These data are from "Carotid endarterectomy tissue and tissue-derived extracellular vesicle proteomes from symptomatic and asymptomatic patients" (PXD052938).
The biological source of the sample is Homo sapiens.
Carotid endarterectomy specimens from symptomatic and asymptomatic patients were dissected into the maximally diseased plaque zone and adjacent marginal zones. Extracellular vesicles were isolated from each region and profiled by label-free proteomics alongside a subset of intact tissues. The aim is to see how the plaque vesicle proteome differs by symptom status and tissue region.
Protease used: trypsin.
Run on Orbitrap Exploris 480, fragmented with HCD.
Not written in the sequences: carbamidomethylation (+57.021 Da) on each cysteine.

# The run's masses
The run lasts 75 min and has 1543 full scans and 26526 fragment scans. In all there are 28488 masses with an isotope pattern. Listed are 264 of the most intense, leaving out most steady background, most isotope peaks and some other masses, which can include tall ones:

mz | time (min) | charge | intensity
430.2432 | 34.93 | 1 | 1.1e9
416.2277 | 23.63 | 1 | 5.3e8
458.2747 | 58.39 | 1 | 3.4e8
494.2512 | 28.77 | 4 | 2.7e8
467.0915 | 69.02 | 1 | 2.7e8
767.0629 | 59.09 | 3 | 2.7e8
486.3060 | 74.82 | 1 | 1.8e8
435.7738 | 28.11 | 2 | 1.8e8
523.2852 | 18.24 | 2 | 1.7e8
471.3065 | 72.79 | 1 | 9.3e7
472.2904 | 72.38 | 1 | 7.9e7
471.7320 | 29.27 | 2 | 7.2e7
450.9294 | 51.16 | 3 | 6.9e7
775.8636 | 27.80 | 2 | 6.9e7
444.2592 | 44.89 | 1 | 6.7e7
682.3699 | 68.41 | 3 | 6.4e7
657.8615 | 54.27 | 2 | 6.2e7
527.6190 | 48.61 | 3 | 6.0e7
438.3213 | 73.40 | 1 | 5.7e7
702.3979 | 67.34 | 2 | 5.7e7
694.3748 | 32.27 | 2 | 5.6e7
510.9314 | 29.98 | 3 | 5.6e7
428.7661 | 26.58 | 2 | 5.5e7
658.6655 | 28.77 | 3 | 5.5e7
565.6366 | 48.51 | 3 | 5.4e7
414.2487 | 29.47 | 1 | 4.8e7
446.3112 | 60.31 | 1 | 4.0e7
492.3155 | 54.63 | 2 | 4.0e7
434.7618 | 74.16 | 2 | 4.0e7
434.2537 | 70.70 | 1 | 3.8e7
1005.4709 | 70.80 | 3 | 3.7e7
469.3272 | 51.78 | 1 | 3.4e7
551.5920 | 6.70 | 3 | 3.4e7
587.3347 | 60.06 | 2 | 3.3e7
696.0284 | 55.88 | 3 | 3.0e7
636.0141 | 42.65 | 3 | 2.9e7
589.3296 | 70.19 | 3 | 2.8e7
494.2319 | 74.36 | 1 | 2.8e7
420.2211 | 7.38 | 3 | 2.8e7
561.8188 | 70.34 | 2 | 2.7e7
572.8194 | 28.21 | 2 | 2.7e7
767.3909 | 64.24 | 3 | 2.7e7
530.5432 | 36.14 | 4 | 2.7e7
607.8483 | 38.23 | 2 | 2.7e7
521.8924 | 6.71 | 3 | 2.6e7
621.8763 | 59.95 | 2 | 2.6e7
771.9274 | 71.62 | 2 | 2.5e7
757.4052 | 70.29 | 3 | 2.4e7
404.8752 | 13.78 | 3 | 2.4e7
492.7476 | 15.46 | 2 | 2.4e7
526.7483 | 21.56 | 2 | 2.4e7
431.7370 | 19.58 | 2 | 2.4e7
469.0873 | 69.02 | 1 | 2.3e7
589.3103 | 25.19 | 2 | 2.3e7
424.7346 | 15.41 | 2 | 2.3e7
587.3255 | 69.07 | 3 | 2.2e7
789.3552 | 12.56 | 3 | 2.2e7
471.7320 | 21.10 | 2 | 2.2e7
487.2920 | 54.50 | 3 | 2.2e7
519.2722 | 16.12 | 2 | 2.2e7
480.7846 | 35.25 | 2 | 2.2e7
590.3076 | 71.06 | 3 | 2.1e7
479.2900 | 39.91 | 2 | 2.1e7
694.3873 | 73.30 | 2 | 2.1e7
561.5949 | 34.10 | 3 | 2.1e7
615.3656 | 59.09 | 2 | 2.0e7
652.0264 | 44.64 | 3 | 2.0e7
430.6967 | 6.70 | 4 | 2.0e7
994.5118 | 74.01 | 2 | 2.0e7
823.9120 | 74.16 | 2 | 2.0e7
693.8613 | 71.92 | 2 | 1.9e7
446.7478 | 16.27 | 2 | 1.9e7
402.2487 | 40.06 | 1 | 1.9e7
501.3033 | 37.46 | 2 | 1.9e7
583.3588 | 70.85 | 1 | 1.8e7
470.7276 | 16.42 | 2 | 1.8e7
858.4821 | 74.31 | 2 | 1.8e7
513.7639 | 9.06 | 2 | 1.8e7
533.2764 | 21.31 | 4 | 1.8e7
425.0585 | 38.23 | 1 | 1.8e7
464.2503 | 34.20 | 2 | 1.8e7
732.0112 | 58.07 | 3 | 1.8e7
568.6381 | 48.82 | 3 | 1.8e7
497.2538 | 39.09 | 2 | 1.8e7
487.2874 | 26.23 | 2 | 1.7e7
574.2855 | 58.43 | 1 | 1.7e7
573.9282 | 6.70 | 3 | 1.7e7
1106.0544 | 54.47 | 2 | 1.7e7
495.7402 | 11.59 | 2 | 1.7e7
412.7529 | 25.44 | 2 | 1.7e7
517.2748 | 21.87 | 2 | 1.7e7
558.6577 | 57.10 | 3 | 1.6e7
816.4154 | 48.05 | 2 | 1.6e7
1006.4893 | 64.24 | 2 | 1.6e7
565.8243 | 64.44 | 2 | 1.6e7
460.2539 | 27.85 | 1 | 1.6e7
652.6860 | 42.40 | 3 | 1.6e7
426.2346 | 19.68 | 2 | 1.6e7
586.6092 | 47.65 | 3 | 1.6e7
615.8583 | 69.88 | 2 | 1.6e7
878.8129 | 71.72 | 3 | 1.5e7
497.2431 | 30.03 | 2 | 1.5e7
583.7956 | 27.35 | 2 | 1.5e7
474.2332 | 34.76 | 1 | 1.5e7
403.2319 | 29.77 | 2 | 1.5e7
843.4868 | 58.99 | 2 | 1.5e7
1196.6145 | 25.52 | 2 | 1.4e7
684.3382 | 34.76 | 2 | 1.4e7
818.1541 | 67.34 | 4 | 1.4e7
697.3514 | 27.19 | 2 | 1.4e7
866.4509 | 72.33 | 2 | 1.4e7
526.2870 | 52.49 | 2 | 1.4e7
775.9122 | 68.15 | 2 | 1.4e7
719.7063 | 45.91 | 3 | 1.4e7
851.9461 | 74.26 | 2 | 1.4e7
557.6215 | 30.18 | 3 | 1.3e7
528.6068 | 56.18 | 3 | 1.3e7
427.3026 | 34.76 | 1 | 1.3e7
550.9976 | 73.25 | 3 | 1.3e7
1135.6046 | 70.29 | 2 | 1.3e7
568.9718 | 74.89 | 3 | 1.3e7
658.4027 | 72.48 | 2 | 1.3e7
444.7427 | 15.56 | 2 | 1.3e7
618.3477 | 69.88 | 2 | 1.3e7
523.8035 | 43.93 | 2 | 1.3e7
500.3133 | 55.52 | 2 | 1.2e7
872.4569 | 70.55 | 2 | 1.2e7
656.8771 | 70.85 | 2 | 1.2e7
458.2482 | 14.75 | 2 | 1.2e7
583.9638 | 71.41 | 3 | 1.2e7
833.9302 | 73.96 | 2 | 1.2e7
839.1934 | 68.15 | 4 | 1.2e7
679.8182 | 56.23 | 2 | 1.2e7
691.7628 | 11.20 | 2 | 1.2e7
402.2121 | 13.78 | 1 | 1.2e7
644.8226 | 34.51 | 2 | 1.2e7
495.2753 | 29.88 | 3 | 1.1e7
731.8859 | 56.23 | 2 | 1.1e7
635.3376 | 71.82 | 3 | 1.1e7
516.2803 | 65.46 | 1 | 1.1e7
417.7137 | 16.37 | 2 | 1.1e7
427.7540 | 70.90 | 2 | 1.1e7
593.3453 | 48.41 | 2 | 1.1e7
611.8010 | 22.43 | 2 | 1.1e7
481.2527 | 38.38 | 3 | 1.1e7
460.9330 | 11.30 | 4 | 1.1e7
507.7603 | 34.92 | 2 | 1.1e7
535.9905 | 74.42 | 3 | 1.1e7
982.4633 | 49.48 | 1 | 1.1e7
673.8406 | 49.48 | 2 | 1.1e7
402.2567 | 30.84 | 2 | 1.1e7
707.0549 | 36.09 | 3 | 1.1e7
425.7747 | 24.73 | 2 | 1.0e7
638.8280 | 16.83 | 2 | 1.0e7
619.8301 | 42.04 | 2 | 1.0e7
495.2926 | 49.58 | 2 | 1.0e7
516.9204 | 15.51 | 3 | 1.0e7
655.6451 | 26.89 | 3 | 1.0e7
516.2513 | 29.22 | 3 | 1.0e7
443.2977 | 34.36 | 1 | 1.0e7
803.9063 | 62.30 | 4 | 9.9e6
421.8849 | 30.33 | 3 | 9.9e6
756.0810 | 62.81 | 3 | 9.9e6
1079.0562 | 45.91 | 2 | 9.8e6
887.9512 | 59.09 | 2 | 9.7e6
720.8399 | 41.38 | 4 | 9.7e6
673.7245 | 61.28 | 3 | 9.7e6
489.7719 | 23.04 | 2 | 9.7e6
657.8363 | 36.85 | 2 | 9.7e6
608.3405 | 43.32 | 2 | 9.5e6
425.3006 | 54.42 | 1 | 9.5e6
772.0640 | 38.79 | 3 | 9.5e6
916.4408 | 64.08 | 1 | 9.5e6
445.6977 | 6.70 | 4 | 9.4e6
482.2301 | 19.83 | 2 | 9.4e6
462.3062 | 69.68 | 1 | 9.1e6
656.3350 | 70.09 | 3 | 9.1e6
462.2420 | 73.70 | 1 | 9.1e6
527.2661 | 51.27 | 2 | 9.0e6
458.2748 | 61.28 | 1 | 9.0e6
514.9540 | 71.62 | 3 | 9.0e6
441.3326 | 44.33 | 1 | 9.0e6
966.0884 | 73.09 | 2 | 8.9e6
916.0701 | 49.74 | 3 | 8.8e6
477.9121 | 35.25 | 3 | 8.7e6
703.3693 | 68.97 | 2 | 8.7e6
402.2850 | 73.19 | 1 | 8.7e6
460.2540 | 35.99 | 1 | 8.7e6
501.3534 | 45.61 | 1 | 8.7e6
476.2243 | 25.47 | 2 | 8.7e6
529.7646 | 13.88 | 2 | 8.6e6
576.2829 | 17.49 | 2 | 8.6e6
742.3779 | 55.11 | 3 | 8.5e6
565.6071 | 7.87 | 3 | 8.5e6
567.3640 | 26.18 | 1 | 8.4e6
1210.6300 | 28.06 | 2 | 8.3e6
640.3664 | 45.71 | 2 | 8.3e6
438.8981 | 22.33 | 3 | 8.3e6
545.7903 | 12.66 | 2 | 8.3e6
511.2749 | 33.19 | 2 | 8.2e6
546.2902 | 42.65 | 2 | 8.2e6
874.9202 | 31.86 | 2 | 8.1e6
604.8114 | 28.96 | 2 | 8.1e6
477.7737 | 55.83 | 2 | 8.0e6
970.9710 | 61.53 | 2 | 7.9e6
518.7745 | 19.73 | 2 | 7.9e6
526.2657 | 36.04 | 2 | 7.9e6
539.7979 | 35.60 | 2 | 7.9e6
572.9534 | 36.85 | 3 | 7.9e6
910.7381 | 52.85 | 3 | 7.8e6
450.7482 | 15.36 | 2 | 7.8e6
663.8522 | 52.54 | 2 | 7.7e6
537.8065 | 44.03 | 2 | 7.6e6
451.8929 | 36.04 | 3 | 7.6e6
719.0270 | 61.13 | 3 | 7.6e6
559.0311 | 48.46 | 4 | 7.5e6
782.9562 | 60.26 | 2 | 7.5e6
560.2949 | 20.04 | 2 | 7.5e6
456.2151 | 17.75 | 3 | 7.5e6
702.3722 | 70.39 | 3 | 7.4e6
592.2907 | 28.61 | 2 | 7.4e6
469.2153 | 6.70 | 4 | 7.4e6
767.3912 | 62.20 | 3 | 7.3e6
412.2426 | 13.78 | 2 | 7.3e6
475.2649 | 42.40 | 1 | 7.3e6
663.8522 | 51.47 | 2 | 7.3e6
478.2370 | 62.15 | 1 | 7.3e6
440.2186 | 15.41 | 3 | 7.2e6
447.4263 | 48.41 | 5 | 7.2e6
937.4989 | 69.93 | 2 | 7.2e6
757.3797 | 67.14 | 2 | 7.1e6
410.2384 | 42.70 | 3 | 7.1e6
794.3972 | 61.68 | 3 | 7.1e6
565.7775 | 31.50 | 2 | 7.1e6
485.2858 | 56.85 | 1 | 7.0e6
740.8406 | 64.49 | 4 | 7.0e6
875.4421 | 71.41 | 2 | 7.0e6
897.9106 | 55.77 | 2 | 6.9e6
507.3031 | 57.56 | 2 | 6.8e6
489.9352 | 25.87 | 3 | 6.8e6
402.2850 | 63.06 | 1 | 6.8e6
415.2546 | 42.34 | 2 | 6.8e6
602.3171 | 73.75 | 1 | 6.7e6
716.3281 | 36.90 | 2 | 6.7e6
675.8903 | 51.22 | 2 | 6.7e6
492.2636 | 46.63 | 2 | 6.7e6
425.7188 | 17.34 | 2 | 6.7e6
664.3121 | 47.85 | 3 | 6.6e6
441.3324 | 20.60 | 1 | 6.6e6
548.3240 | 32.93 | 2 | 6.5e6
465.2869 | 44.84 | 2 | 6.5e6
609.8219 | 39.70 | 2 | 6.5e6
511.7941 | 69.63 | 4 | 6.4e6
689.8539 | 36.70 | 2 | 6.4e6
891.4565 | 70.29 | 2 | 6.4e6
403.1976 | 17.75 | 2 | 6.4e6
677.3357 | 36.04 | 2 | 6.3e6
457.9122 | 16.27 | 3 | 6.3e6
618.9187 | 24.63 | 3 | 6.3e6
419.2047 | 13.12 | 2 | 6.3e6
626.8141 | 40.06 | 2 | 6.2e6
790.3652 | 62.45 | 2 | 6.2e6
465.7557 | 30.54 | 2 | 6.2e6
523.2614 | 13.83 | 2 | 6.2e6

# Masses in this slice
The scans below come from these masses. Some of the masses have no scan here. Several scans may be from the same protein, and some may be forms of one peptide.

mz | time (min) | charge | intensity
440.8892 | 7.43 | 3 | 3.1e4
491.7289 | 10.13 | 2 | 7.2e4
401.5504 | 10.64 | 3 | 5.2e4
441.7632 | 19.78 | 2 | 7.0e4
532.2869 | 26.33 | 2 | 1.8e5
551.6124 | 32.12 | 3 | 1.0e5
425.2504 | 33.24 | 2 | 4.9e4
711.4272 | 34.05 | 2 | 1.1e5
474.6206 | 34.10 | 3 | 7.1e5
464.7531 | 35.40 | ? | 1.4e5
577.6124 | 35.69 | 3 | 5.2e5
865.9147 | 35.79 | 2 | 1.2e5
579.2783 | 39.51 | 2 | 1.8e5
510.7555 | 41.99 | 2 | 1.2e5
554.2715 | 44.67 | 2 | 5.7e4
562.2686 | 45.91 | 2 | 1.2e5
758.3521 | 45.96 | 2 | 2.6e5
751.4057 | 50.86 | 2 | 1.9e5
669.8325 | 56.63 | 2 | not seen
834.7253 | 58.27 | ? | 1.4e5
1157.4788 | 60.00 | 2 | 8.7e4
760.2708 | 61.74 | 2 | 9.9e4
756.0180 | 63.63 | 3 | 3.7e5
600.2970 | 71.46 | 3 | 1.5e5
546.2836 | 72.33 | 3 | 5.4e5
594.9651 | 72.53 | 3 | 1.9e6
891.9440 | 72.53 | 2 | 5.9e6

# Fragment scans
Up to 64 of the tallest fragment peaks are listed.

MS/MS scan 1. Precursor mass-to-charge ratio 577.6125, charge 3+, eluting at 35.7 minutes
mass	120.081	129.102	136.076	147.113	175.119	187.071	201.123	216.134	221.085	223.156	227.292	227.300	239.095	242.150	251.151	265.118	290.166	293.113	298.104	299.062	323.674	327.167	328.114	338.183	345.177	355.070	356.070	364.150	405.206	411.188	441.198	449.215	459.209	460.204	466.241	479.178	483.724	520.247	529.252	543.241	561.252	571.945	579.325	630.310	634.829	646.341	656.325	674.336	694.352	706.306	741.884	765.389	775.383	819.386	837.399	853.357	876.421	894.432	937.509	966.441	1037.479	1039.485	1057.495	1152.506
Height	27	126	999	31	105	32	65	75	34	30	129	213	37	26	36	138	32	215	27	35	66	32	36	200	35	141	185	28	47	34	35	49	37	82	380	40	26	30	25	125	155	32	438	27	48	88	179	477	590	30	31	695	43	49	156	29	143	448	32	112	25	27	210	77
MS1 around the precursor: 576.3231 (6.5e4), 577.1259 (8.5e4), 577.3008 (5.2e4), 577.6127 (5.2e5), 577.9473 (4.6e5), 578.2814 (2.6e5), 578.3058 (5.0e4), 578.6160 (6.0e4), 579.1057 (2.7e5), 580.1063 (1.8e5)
Marked peaks:
m/z 136.076: Y immonium
m/z 765.389: y6
m/z 694.352: y5
m/z 674.336: b6
m/z 894.432: y7
m/z 579.325: y4
m/z 466.241: y3
m/z 293.113: int YE
m/z 1057.495: y8
m/z 338.183: y2
m/z 656.325: b6-H2O
m/z 837.399: b7
m/z 561.252: b5
m/z 876.421: y7-H2O
m/z 265.118: int YE-CO
m/z 543.241: b5-H2O
m/z 966.441: b8
m/z 175.119: y1
m/z 646.341: a6
m/z 460.204: b4
m/z 1152.506: b10
m/z 216.134: b2
m/z 819.386: b7-H2O
m/z 449.215: y3-NH3
m/z 479.178: int YEAD
m/z 459.209: int EDTI
m/z 345.177: b3
m/z 187.071: int AD
m/z 327.167: b3-H2O
m/z 290.166: y4^2
m/z 520.247: y8-H2O^2
m/z 364.150: int YEA
m/z 1039.485: y8-H2O
m/z 483.724: b8^2
m/z 242.150: int LQ
m/z 1037.479: b9
m/z 529.252: y8^2
Suggested sequence: SKEDTIYEADLQYR (confident)
From: Integrin alpha-1 (ITGA1, P56199)

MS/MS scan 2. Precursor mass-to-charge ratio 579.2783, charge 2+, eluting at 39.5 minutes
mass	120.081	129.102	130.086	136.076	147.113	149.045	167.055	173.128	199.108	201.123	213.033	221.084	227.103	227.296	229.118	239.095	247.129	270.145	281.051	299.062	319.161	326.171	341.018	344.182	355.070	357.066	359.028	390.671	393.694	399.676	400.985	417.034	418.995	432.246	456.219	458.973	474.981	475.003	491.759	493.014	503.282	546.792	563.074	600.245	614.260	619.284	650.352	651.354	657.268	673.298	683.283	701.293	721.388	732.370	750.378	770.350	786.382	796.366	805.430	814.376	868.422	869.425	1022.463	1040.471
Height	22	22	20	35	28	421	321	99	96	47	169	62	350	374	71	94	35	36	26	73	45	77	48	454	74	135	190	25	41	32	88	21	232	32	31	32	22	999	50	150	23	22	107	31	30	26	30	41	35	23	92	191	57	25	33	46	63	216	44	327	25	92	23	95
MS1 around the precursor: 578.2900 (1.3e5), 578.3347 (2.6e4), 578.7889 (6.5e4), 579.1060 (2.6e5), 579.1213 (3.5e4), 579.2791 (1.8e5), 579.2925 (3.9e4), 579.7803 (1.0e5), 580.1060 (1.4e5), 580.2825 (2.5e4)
Marked peaks:
m/z 344.182: y3
m/z 814.376: b7
m/z 796.366: b7-H2O
m/z 701.293: b6
m/z 173.128: a2
m/z 1040.471: b9
m/z 683.283: b6-H2O
m/z 326.171: y3-H2O
m/z 229.118: y2-H2O
m/z 786.382: a7
m/z 201.123: b2
m/z 247.129: y2
m/z 750.378: b7-CH4SO
m/z 456.219: b8^2
m/z 600.245: b5
m/z 1022.463: b9-H2O
m/z 673.298: a6
Suggested sequence: SLM[Oxidation]DHTIPEV (confident)
From: Syntenin-1 (SDCBP, O00560)

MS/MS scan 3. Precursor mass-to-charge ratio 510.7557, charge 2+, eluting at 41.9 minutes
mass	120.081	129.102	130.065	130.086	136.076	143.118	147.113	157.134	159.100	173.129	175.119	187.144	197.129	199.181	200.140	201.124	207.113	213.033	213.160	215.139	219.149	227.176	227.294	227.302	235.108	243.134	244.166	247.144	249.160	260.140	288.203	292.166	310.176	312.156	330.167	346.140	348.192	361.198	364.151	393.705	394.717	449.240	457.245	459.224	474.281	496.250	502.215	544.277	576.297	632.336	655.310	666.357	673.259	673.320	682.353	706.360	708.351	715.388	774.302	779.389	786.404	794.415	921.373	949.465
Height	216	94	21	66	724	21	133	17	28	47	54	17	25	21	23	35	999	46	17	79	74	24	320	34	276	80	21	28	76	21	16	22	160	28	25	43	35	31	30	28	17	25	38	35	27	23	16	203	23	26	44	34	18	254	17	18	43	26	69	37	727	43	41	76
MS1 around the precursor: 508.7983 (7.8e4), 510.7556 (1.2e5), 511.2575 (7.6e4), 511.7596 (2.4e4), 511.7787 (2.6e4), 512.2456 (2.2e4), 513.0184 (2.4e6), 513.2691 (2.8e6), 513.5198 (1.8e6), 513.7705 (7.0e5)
Marked peaks:
m/z 207.113: a2
m/z 786.404: y6
m/z 136.076: Y immonium
m/z 235.108: b2
m/z 673.320: y5
m/z 120.081: F immonium
m/z 544.277: y4
m/z 310.176: y2
m/z 147.113: y1
m/z 129.102: y1-H2O
m/z 243.134: int LE
m/z 215.139: int LE-CO
m/z 949.465: y7
m/z 130.086: y1-NH3
m/z 655.310: y5-H2O
m/z 346.140: int ESF-H2O
m/z 457.245: y3
m/z 459.224: b4-H2O
m/z 348.192: b3
m/z 364.151: int ESF
m/z 393.705: y6^2
m/z 312.156: int LES-H2O
m/z 330.167: int LES
m/z 292.166: y2-H2O
Suggested sequence: AYLESFYK (confident)
From: V-type proton ATPase subunit d 1 (ATP6V0D1, P61421)

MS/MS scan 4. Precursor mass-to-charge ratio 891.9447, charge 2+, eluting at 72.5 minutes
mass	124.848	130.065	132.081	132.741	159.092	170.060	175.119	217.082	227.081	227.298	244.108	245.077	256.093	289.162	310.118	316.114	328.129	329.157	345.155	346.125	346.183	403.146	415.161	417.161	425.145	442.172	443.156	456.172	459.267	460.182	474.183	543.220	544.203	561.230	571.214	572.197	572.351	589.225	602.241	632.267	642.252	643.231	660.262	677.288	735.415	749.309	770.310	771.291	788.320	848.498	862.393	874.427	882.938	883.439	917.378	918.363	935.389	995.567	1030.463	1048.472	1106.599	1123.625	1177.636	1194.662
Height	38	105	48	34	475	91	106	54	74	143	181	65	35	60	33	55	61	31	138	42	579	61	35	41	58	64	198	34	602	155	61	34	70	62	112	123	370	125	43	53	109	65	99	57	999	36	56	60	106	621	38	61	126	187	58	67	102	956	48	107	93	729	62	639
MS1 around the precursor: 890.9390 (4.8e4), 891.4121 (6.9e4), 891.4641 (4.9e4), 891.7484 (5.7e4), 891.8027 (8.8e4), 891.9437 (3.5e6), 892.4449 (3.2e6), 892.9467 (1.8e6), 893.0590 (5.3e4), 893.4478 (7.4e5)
Marked peaks:
m/z 735.415: y6
m/z 995.567: y8
m/z 1123.625: y9
m/z 1194.662: y10
m/z 848.498: y7
m/z 459.267: y4
m/z 346.183: y3
m/z 159.092: W immonium
m/z 572.351: y5
m/z 883.439: parent-NH3^2
m/z 244.108: b2
m/z 460.182: b4
m/z 345.155: b3
m/z 882.938: parent-H2O^2
m/z 589.225: b5
m/z 571.214: b5-H2O
m/z 642.252: b6-H2O
m/z 1048.472: b9
m/z 788.320: b7
m/z 175.119: y1
m/z 935.389: b8
m/z 660.262: b6
m/z 1106.599: y9-NH3
m/z 918.363: b8-NH3
m/z 245.077: int DE
m/z 442.172: b4-H2O
m/z 1177.636: y10-NH3
m/z 561.230: a5
m/z 403.146: int GTDE
m/z 289.162: y2
m/z 771.291: b7-NH3
m/z 917.378: b8-H2O
m/z 770.310: b7-H2O
m/z 316.114: int DEA
m/z 217.082: int TD
m/z 632.267: a6
m/z 1030.463: b9-H2O
m/z 346.125: int TDE
m/z 417.161: int TDEA
m/z 329.157: y3-NH3
Suggested sequence: WGTDEAQFIYILGNR (confident)
From: Annexin A6 (ANXA6, P08133)

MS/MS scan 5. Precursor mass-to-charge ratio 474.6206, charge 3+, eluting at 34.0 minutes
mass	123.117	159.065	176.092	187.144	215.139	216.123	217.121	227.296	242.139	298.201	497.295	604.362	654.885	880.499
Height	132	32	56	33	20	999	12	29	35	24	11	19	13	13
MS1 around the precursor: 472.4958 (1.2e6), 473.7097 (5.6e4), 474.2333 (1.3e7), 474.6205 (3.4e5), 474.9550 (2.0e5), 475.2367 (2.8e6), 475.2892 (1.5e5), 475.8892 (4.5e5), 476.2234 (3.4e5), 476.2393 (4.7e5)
Marked peaks:
m/z 187.144: a2
m/z 215.139: b2
m/z 604.362: y10^2
m/z 880.499: y7
m/z 654.885: y11^2
m/z 497.295: y8^2
Suggested sequence: LTTLLLQHNQIK (fairly confident)
From: Leucine-rich repeat-containing protein 17 (LRRC17, Q8N6Y2)

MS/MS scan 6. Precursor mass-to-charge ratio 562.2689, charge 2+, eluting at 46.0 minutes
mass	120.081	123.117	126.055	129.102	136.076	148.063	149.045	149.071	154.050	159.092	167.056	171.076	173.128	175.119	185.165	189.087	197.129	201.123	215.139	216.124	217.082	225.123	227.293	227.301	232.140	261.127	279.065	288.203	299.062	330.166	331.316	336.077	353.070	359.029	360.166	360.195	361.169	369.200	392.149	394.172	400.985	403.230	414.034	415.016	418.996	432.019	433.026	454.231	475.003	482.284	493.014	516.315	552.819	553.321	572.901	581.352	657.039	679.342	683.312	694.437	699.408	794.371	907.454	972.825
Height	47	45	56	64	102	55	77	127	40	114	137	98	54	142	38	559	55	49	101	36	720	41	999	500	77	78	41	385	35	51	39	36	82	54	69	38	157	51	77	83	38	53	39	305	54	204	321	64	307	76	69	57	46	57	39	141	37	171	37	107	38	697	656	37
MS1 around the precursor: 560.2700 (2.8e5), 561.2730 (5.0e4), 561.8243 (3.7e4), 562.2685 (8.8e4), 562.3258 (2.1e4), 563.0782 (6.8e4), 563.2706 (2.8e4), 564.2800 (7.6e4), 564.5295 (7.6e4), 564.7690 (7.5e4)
Marked peaks:
m/z 217.082: b2
m/z 794.371: y6
m/z 907.454: y7
m/z 189.087: a2
m/z 288.203: y2
m/z 679.342: y5
m/z 175.119: y1
m/z 392.149: int LDM[Dioxidation]
m/z 454.231: y7^2
m/z 516.315: y4
m/z 403.230: y3
m/z 330.166: b3
Suggested sequence: SELDM[Dioxidation]LDIR (fairly confident)
From: Annexin A6 (ANXA6, P08133)

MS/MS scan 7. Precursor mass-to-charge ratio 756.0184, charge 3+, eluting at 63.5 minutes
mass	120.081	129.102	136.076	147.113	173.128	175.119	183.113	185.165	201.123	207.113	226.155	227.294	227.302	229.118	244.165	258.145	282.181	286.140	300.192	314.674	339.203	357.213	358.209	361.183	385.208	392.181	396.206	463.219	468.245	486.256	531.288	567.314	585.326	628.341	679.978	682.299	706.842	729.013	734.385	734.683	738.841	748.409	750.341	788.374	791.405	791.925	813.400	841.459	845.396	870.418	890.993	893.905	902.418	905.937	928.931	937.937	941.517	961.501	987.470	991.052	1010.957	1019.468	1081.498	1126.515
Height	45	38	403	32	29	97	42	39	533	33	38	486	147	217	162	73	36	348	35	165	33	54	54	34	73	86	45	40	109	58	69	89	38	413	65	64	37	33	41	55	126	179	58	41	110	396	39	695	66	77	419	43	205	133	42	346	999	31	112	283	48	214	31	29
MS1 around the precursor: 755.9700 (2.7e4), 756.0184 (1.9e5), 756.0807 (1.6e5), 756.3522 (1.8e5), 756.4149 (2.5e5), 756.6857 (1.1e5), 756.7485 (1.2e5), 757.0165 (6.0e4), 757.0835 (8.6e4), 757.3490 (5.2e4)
Marked peaks: no ion series assigned
Suggested sequence: unknown

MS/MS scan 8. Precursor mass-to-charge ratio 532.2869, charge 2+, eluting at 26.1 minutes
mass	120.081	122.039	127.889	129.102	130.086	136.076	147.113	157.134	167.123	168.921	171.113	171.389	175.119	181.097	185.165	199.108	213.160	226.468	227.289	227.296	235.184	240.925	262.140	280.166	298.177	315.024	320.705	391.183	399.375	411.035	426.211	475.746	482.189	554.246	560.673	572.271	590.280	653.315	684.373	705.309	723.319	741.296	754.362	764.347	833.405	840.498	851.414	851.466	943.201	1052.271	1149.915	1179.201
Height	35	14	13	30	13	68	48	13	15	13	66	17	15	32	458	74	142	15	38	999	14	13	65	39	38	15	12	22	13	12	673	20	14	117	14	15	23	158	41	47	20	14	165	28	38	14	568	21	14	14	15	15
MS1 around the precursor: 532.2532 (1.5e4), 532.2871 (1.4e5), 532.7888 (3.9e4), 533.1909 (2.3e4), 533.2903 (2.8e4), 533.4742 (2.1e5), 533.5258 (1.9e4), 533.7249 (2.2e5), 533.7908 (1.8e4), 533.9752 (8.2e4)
Marked peaks:
m/z 426.211: y7^2
m/z 851.414: y7
m/z 185.165: a2
m/z 754.362: y6
m/z 653.315: y5
m/z 213.160: b2
m/z 554.246: y4
m/z 199.108: int PT
m/z 136.076: Y immonium
m/z 171.113: int PT-CO
m/z 262.140: y2
m/z 147.113: y1
m/z 705.309: int PTVYED
m/z 280.166: int VPT-H2O
m/z 833.405: y7-H2O
m/z 298.177: int VPT
m/z 181.097: int PT-H2O
m/z 129.102: y1-H2O
m/z 590.280: int PTVYE
m/z 391.183: y3
m/z 475.746: y8^2
m/z 130.086: y1-NH3
Suggested sequence: IVPTVYEDK (confident)
From: Endoplasmic reticulum-Golgi intermediate compartment protein 1 (ERGIC1, Q969X5)

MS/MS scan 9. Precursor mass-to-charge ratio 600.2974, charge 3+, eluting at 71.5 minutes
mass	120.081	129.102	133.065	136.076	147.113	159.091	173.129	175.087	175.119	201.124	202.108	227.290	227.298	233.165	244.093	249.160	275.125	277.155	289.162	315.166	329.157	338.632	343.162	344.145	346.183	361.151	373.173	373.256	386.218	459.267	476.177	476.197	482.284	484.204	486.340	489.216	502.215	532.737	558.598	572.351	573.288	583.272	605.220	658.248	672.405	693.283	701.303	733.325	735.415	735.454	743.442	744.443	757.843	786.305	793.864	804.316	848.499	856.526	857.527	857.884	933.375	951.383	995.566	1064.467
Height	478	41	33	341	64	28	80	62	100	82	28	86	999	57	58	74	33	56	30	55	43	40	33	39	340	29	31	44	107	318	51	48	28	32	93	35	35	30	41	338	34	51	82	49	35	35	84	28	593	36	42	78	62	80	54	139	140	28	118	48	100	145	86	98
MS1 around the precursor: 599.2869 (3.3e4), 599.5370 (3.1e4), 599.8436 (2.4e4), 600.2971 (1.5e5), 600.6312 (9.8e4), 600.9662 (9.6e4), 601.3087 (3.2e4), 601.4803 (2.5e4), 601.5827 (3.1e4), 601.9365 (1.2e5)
Against scan 4, this peptide measures about 16.00 Da heavier. Shared peaks include scan 4's y1, y2, y3, y4, y5, y6, y7 and y8. Shifted by that mass: that scan's b3 to 361.151, b4 to 476.177, b5 to 605.220, b7 to 804.316, b8 to 951.383.
Marked peaks:
m/z 735.415: y6
m/z 120.081: F immonium
m/z 136.076: Y immonium
m/z 346.183: y3
m/z 572.351: y5
m/z 459.267: y4
m/z 951.383: b8
m/z 848.499: y7
m/z 804.316: b7
m/z 933.375: b8-H2O
m/z 175.119: y1
m/z 1064.467: b9
m/z 995.566: y8
m/z 605.220: b5
m/z 786.305: b7-H2O
m/z 249.160: int IY-CO
m/z 175.087: a1
m/z 277.155: int IY
m/z 476.177: b4
m/z 658.248: b6-H2O
m/z 329.157: y3-NH3
m/z 289.162: y2
m/z 361.151: b3
m/z 159.091: W immonium
Suggested sequence: W[Oxidation]GTDEAQFIYILGNR (leaning)
From: Annexin A6 (ANXA6, P08133), if the peptide is right

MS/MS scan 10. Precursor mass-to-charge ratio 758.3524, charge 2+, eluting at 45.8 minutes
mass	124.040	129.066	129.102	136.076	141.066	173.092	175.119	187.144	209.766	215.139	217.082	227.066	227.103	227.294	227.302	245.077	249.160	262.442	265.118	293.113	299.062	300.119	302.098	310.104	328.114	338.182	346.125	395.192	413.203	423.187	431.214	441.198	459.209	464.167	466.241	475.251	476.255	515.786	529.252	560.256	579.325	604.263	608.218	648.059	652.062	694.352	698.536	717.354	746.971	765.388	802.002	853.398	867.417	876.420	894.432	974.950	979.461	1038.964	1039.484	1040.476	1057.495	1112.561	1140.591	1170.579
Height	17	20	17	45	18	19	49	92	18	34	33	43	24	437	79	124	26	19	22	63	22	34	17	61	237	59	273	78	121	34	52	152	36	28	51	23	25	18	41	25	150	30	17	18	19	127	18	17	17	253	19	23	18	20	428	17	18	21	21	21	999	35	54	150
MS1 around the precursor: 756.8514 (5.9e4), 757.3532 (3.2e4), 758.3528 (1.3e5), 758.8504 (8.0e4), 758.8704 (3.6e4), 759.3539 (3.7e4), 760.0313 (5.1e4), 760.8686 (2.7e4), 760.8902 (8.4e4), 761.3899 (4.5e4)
Compared with scan 1, the neutral mass is about 215.13 Da lighter. The peaks in common include that scan's y2, y3, y4, y5, y6, y7, y8 and y8^2. Shifted by that mass: scan 1's b4 to 245.077 (b2 here), b5 to 346.125 (b3 here), b6 to 459.209 (b4 here).
Marked peaks:
m/z 1057.495: y8
m/z 894.432: y7
m/z 346.125: b3
m/z 765.388: y6
m/z 328.114: b3-H2O
m/z 441.198: b4-H2O
m/z 579.325: y4
m/z 1170.579: y9
m/z 694.352: y5
m/z 245.077: b2
m/z 187.144: int TI-CO
m/z 293.113: int YE
m/z 338.182: y2
m/z 431.214: a4
m/z 466.241: y3
m/z 175.119: y1
m/z 136.076: Y immonium
m/z 227.066: b2-H2O
m/z 529.252: y8^2
m/z 459.209: b4
m/z 215.139: int TI
m/z 217.082: a2
m/z 604.263: b5-H2O
m/z 265.118: int YE-CO
m/z 1040.476: y8-NH3
m/z 1039.484: y8-H2O
m/z 876.420: y7-H2O
Suggested sequence: EDTIYEADLQYR (confident)
From: Integrin alpha-1 (ITGA1, P56199)

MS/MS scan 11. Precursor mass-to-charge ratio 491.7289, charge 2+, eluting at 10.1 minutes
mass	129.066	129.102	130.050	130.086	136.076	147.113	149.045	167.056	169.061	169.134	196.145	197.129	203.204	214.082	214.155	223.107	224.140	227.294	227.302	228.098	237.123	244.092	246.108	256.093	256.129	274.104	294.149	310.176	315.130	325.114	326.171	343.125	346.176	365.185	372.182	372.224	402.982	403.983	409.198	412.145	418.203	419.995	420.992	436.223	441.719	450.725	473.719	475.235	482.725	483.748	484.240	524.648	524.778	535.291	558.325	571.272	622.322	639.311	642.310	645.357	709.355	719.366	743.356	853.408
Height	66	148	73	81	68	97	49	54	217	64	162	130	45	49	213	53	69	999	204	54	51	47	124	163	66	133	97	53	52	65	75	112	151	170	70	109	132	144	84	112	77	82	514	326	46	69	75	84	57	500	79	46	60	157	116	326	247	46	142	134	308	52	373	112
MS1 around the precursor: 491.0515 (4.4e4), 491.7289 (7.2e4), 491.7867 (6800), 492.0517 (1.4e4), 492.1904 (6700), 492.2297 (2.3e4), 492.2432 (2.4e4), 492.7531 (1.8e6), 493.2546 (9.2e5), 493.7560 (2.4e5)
Marked peaks:
m/z 436.223: y4
m/z 709.355: y7
m/z 622.322: y6
m/z 169.061: b2-H2O
m/z 365.185: y3
m/z 256.093: b3-H2O
m/z 535.291: y5
m/z 346.176: y7-H2O^2
m/z 129.102: y1-H2O
m/z 645.357: y7-CH4SO
m/z 274.104: b3
m/z 246.108: a3
m/z 558.325: y6-CH4SO
m/z 853.408: y9
m/z 343.125: b4-H2O
m/z 372.224: y4-CH4SO
m/z 147.113: y1
m/z 294.149: y2
m/z 130.086: y1-NH3
m/z 418.203: y9-H2O^2
m/z 130.050: b1
m/z 482.725: parent-H2O^2
Suggested sequence: [Acetyl]-SGSSSVAAM[Oxidation]K (confident)
From: Guanine nucleotide-binding protein G(I)/G(S)/G(O) subunit gamma-5 (GNG5, P63218)

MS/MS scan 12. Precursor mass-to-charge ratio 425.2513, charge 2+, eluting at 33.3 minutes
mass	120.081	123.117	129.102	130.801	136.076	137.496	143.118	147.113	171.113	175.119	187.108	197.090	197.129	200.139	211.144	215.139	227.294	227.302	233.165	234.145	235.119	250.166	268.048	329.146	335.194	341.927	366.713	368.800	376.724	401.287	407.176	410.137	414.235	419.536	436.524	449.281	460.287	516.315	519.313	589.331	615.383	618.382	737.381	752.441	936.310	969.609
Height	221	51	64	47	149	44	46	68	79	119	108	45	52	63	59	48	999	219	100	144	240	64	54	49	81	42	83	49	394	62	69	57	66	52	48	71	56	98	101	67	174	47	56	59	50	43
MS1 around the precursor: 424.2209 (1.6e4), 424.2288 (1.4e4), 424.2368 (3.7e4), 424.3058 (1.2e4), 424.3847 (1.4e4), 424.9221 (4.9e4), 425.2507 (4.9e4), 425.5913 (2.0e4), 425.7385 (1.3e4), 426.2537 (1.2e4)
Marked peaks:
m/z 376.724: y6^2
m/z 235.119: b2
m/z 615.383: y5
m/z 175.119: y1
m/z 516.315: y4
m/z 401.287: y3
m/z 752.441: y6
Suggested sequence: PHVDIIR (confident)
From: Transmembrane protein 43 (TMEM43, Q9BTV4)

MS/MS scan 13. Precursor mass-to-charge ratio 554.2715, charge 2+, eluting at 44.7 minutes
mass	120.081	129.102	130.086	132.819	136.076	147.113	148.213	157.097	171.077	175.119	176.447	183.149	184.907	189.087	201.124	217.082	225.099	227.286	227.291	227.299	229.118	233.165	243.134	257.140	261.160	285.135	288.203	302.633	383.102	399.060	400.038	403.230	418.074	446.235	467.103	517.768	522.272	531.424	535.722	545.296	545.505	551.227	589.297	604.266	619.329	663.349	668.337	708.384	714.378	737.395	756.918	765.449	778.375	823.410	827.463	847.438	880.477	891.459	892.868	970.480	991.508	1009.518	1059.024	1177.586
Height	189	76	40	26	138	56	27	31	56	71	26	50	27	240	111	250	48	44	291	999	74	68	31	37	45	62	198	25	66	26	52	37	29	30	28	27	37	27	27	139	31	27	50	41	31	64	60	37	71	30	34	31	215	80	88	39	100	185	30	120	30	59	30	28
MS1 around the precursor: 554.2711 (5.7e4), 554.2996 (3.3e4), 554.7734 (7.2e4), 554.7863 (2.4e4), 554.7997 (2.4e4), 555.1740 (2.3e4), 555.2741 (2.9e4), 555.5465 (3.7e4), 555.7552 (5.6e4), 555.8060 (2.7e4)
Relative to scan 6, the neutral mass is about 15.99 Da lighter. Recurring here: scan 6's b2, y1, y2 and y3. Moved by the same mass, divided by the ion's charge: that scan's y5 to 663.349, y6 to 778.375, y7 to 891.459, y7^2 to 446.235.
Marked peaks:
m/z 217.082: b2
m/z 189.087: a2
m/z 778.375: y6
m/z 288.203: y2
m/z 891.459: y7
m/z 827.463: y7-CH4SO
m/z 714.378: y6-CH4SO
m/z 175.119: y1
m/z 663.349: y5
m/z 403.230: y3
m/z 522.272: parent-CH4SO^2
m/z 446.235: y7^2
Suggested sequence: SELDM[Oxidation]LDIR (confident)
From: Annexin A6 (ANXA6, P08133)

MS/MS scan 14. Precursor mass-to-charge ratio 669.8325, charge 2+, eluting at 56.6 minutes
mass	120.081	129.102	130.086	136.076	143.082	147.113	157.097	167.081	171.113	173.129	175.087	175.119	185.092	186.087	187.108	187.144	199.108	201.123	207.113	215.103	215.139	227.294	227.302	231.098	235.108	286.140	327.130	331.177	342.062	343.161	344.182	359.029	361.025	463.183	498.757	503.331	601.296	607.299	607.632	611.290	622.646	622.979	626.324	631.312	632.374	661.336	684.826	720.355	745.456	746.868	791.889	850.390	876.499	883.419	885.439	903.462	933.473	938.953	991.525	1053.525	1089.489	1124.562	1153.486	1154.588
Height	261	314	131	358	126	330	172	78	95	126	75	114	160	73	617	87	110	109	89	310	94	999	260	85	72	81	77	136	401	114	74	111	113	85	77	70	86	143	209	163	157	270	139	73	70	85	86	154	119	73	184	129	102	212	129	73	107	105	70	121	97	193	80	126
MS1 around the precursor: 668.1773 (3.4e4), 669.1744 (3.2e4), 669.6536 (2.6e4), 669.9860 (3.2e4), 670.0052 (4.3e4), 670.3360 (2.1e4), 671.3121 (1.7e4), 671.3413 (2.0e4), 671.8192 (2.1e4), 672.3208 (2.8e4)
Marked peaks:
m/z 187.108: a2
m/z 136.076: Y immonium
m/z 147.113: y1
m/z 129.102: y1-H2O
m/z 215.103: b2
m/z 883.419: y6
m/z 1124.562: y9
m/z 720.355: y5
m/z 331.177: y2-H2O
m/z 130.086: y1-NH3
m/z 1053.525: y8
m/z 343.161: b4
m/z 601.296: b6-H2O
m/z 286.140: b3
m/z 498.757: y7^2
Suggested sequence: DVAGLYEEIW[Oxidation]K (leaning)
From: MAM domain-containing protein 2 (MAMDC2, Q7Z304), if the peptide is right

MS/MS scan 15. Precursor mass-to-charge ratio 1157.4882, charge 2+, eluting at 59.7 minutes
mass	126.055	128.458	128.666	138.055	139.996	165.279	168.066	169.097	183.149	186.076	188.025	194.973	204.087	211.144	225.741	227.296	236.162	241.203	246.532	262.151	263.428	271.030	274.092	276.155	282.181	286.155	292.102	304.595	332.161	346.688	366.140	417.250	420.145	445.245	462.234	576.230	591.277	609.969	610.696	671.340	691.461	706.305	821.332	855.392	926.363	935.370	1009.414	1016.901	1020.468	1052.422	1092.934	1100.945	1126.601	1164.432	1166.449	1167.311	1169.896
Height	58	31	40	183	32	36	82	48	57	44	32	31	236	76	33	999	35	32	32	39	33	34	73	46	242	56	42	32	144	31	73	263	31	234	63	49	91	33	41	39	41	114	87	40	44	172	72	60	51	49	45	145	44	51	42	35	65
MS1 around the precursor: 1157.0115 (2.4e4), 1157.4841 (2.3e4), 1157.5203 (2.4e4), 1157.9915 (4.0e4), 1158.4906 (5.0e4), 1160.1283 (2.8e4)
Marked peaks:
m/z 417.250: a4
m/z 282.181: b3
m/z 445.245: b4
m/z 935.370: y15^2
m/z 1100.945: y18^2
m/z 332.161: int PAY
m/z 706.305: y5
m/z 591.277: y4
m/z 821.332: y6
m/z 211.144: b2
m/z 462.234: y3
m/z 1016.901: y16^2
m/z 183.149: a2
m/z 1020.468: b9
m/z 576.230: int PESFD
m/z 1052.422: y17^2
m/z 276.155: y2
m/z 926.363: y15-H2O^2
m/z 1166.449: y9
m/z 671.340: b6
Suggested sequence: LPAYPESFDQDTEDDEWEK (confident)
From: Leucine-rich repeat-containing protein 17 (LRRC17, Q8N6Y2)

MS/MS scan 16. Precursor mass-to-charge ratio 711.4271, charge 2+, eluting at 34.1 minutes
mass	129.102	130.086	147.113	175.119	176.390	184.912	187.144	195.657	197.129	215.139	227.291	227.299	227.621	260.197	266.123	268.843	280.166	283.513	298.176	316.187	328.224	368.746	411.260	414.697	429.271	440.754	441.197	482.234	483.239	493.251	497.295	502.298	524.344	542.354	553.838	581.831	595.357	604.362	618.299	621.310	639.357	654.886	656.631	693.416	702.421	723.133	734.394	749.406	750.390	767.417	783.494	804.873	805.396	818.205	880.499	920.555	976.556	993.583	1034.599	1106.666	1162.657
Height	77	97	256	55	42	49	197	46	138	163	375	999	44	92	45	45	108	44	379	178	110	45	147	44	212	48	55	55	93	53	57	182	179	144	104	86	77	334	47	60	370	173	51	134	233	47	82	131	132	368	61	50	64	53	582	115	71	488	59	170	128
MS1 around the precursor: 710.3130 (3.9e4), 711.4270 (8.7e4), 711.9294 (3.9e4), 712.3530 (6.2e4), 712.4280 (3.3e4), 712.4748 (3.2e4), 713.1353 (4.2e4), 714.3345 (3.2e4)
Same neutral mass as scan 5, in a different charge state and at about the same time. Shared peaks include that scan's b2, y7, y8^2, y10^2 and y11^2.
Marked peaks:
m/z 880.499: y7
m/z 993.583: y8
m/z 298.176: b3-H2O
m/z 639.357: y5
m/z 767.417: y6
m/z 604.362: y10^2
m/z 147.113: y1
m/z 702.421: parent-H2O^2
m/z 429.271: b4
m/z 187.144: a2
m/z 502.298: y4
m/z 524.344: b5-H2O
m/z 316.187: b3
m/z 654.886: y11^2
m/z 1106.666: y9
m/z 215.139: b2
m/z 411.260: b4-H2O
m/z 542.354: b5
m/z 197.129: b2-H2O
m/z 750.390: y6-NH3
m/z 1162.657: b10
m/z 920.555: b8
m/z 328.224: int TLL
m/z 553.838: y9^2
m/z 130.086: y1-NH3
m/z 260.197: y2
m/z 581.831: b10^2
m/z 129.102: y1-H2O
m/z 595.357: y10-H2O^2
m/z 976.556: y8-NH3
m/z 783.494: b7
m/z 1034.599: b9
m/z 497.295: y8^2
m/z 493.251: int LQHN
m/z 440.754: y7^2
m/z 266.123: int QH
Suggested sequence: LTTLLLQHNQIK (confident)
From: Leucine-rich repeat-containing protein 17 (LRRC17, Q8N6Y2)

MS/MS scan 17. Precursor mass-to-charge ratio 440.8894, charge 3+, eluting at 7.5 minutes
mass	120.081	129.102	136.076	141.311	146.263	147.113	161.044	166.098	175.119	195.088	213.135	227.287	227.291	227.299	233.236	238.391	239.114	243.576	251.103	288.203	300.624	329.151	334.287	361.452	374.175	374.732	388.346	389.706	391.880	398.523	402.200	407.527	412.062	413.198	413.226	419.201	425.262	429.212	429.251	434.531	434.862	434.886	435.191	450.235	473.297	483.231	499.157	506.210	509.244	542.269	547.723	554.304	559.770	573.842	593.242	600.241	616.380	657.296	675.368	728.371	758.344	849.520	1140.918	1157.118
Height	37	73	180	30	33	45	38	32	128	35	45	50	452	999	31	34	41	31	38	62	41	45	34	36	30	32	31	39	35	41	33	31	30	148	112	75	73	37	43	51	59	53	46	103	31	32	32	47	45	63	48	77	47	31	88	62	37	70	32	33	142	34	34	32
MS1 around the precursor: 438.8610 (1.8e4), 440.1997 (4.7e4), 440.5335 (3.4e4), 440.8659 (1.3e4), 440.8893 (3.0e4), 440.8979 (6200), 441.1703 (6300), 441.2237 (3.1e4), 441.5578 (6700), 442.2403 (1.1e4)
Marked peaks:
m/z 136.076: Y immonium
m/z 758.344: y6
m/z 175.119: y1
m/z 413.226: y3
m/z 450.235: b4
m/z 657.296: y5
m/z 542.269: y4
m/z 434.886: parent-H2O^3
m/z 329.151: y5^2
Suggested sequence: KGTYLTDETHR (confident)
From: Membrane cofactor protein (CD46, P15529)

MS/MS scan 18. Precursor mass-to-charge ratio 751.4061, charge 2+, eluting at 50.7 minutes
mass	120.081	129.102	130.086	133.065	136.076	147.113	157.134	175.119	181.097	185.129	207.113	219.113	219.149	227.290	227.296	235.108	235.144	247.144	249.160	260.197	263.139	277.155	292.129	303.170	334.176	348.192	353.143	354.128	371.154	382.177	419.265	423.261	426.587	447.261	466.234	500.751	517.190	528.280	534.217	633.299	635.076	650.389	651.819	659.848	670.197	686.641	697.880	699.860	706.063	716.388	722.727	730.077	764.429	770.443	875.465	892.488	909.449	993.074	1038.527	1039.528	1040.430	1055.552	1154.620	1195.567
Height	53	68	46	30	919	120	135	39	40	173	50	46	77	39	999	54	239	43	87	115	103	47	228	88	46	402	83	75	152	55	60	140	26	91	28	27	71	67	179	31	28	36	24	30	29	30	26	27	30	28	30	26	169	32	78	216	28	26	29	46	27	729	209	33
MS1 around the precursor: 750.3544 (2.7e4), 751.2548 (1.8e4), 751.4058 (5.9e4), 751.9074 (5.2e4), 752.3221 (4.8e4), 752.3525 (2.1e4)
Marked peaks:
m/z 136.076: Y immonium
m/z 1055.552: y8
m/z 348.192: b3
m/z 235.144: int YV-CO
m/z 292.129: int YQ
m/z 892.488: y7
m/z 1154.620: y9
m/z 185.129: b2
m/z 764.429: y6
m/z 423.261: y3
m/z 157.134: a2
m/z 147.113: y1
m/z 260.197: y2
m/z 263.139: int YV
m/z 447.261: b4
m/z 249.160: int IY-CO
m/z 875.465: y7-NH3
m/z 129.102: y1-H2O
m/z 528.280: y8^2
m/z 419.265: a4
m/z 235.108: int AY
m/z 207.113: int AY-CO
m/z 277.155: int IY
m/z 130.086: y1-NH3
m/z 334.176: int AYV
m/z 650.389: y5
m/z 1038.527: y8-NH3
Suggested sequence: LAYVYQNNIYLK (confident)
From: Prolyl endopeptidase FAP (FAP, Q12884)

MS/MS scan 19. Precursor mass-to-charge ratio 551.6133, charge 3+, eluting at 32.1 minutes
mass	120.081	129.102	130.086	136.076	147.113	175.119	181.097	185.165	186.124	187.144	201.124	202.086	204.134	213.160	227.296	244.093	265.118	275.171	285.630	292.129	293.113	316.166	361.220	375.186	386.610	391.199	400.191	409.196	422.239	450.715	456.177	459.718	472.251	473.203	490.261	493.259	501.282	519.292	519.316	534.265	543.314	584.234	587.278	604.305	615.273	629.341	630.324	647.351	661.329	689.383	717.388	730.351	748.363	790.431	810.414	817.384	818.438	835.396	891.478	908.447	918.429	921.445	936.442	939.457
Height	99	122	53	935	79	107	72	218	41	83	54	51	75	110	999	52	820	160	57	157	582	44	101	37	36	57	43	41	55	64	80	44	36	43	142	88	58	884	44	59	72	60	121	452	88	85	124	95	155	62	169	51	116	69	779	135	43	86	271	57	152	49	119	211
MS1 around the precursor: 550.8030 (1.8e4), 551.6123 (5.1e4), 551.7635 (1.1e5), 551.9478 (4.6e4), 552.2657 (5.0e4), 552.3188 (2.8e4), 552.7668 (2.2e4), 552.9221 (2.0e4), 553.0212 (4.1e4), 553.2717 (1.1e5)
Marked peaks:
m/z 604.305: y5
m/z 717.388: y6
m/z 661.329: b5
m/z 918.429: b8-H2O
m/z 490.261: y4
m/z 817.384: b7-H2O
m/z 587.278: y5-NH3
m/z 936.442: b8
m/z 748.363: b6
m/z 175.119: y1
m/z 361.220: y3
m/z 120.081: F immonium
m/z 835.396: b7
m/z 908.447: a8
m/z 730.351: b6-H2O
m/z 459.718: b8-H2O^2
m/z 818.438: y7
m/z 409.196: b7-H2O^2
m/z 472.251: y4-H2O
Suggested sequence: IREFDSSTLNESVR (confident)
From: Protein YIPF6 (YIPF6, Q96EC8)
Looks chimeric with: YEYQPFAGK/2 at m/z 551.76, with y1 147.113, y2 204.134, y3 275.171, b2 293.113, y4 422.239, b3 456.177, y5 519.292, b4 584.234, y6 647.351, y7 810.414, y8 939.457

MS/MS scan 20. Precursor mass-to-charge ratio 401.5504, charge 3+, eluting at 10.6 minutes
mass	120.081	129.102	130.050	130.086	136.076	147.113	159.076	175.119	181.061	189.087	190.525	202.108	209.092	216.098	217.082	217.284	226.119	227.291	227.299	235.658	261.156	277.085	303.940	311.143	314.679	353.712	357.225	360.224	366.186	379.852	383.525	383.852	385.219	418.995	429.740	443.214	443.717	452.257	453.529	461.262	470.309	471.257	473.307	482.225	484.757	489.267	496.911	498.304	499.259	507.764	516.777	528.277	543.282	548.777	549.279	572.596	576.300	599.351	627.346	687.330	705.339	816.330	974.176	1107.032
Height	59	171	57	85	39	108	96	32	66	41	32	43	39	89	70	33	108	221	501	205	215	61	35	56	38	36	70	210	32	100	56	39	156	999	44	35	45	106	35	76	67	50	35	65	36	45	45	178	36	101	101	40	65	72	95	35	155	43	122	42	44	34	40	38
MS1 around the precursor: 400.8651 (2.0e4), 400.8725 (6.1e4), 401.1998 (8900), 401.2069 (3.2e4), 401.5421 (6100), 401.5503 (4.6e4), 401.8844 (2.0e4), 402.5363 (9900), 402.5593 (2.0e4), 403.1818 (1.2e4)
Marked peaks:
m/z 261.156: y2
m/z 360.224: y3
m/z 498.304: b4
m/z 129.102: y1-H2O
m/z 385.219: b3
m/z 576.300: y5
m/z 627.346: b5
m/z 147.113: y1
m/z 130.086: y1-NH3
m/z 357.225: a3
m/z 470.309: a4
m/z 543.282: y9-H2O^2
m/z 120.081: b2-NH3^2
m/z 471.257: y4-H2O
m/z 489.267: y4
m/z 705.339: y6
m/z 599.351: a5
m/z 687.330: y6-H2O
m/z 528.277: int RELE
Suggested sequence: VRELESEVNK (confident)
From: Fibroleukin (FGL2, Q14314)

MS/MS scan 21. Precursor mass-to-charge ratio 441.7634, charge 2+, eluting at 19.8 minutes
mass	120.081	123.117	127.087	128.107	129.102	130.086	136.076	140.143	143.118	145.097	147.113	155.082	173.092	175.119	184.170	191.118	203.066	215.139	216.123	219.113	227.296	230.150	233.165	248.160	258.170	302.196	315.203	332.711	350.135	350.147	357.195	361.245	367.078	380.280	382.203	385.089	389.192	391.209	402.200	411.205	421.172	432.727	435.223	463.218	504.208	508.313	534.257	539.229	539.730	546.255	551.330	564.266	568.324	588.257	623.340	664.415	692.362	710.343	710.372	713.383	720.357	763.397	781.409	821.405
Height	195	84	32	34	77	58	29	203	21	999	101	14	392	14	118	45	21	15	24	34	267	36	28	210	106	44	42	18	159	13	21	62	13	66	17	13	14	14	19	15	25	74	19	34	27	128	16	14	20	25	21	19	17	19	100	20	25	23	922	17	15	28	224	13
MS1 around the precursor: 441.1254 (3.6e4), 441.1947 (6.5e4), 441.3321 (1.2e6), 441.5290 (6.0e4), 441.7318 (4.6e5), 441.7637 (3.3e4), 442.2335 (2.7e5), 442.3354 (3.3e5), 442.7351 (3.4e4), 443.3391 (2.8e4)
Marked peaks:
m/z 120.081: F immonium
m/z 147.113: y1
m/z 129.102: y1-H2O
m/z 130.086: y1-NH3
m/z 191.118: a2
m/z 315.203: y3
m/z 219.113: b2
m/z 551.330: y5
m/z 664.415: y6
m/z 332.711: y6^2
m/z 568.324: b5
Suggested sequence: AFLHVPAK (fairly confident)
From: Nidogen-1 (NID1, P14543)
Looks chimeric with: TASDFITK/2 at m/z 441.73, with b2 173.092, y2 248.160, y3 361.245, y4 508.313, y5 623.340, y6 710.372, y7 781.409

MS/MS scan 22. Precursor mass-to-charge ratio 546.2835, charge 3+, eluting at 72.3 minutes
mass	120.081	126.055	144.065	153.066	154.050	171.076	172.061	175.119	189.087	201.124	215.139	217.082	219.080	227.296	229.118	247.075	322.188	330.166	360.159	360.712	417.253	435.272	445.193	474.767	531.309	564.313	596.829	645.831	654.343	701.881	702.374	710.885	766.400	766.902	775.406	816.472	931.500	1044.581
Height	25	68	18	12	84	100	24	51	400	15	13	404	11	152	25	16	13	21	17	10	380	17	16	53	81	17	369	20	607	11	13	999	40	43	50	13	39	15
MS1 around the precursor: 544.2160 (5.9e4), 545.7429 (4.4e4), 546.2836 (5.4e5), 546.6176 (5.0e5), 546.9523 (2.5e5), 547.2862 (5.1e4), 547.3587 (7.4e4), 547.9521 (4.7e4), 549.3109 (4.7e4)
Compared with scan 6, the neutral mass is about 513.31 Da heavier. The peaks in common include scan 6's b2, b3 and y1. Shifted by that mass, divided by the ion's charge: that scan's y7^2 to 710.885 (y11^2 here).
Marked peaks:
m/z 710.885: y11^2
m/z 654.343: y10^2
m/z 217.082: b2
m/z 189.087: a2
m/z 417.253: y6^2
m/z 596.829: y9^2
m/z 531.309: y8^2
m/z 474.767: y7^2
m/z 175.119: y1
m/z 775.406: y12^2
m/z 766.902: y12-H2O^2 M+1
m/z 766.400: y12-H2O^2
m/z 931.500: y7-NH3
m/z 120.081: F immonium
m/z 229.118: int LD
m/z 330.166: b3
m/z 645.831: y10-NH3^2
m/z 435.272: y3
m/z 564.313: y4
m/z 360.159: int LDM
m/z 247.075: int DM
m/z 445.193: b4
m/z 201.124: int LD-CO
m/z 1044.581: y8-NH3
m/z 816.472: y6-NH3
m/z 322.188: y2
m/z 702.374: y11-NH3^2
m/z 701.881: y11-H2O^2
m/z 219.080: int DM-CO
m/z 360.712: y5^2
Suggested sequence: SELDMLDIREIFR (confident)
From: Annexin A6 (ANXA6, P08133)

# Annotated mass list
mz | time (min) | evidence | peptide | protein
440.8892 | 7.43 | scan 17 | KGTYLTDETHR | CD46
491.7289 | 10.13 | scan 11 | [Acetyl]-SGSSSVAAM[Oxidation]K | GNG5
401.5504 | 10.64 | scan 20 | VRELESEVNK | FGL2
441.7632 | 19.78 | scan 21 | AFLHVPAK | NID1
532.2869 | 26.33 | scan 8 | IVPTVYEDK | ERGIC1
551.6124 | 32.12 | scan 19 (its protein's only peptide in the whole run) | IREFDSSTLNESVR | YIPF6 (rests on one peptide)
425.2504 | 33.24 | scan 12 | PHVDIIR | TMEM43
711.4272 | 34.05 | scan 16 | LTTLLLQHNQIK | LRRC17
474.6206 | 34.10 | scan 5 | LTTLLLQHNQIK | LRRC17
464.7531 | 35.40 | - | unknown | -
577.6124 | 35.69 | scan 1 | SKEDTIYEADLQYR | ITGA1
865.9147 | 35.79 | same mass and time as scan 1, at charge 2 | SKEDTIYEADLQYR | ITGA1
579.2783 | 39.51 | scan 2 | SLM[Oxidation]DHTIPEV | SDCBP
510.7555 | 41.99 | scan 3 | AYLESFYK | ATP6V0D1
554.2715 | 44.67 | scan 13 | SELDM[Oxidation]LDIR | ANXA6
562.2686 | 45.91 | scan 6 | SELDM[Dioxidation]LDIR | ANXA6
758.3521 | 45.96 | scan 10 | EDTIYEADLQYR | ITGA1
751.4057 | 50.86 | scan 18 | LAYVYQNNIYLK | FAP
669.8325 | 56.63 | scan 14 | DVAGLYEEIW[Oxidation]K (uncertain) | MAMDC2, if the peptide is right
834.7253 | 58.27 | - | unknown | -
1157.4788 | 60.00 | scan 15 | LPAYPESFDQDTEDDEWEK | LRRC17
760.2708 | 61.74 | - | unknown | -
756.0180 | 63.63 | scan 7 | unknown | -
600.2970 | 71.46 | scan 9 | W[Oxidation]GTDEAQFIYILGNR (uncertain) | ANXA6, if the peptide is right
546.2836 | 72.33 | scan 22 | SELDMLDIREIFR | ANXA6
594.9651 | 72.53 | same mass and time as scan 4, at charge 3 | WGTDEAQFIYILGNR | ANXA6
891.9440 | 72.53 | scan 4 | WGTDEAQFIYILGNR | ANXA6

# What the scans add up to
- Scans 1 and 10: 2 peptides of Integrin alpha-1 (ITGA1, P56199). These scans cover residues 710-723 of its 1179 residues.
- Scans 4, 6, 13 and 22: 3 peptides of Annexin A6 (ANXA6, P08133). These scans cover residues 192-206 and 282-294 of its 673 residues. Scan 9 may belong here too.
- Scans 5, 15 and 16: 2 peptides of Leucine-rich repeat-containing protein 17 (LRRC17, Q8N6Y2). These scans cover residues 131-142 and 405-423 of its 441 residues.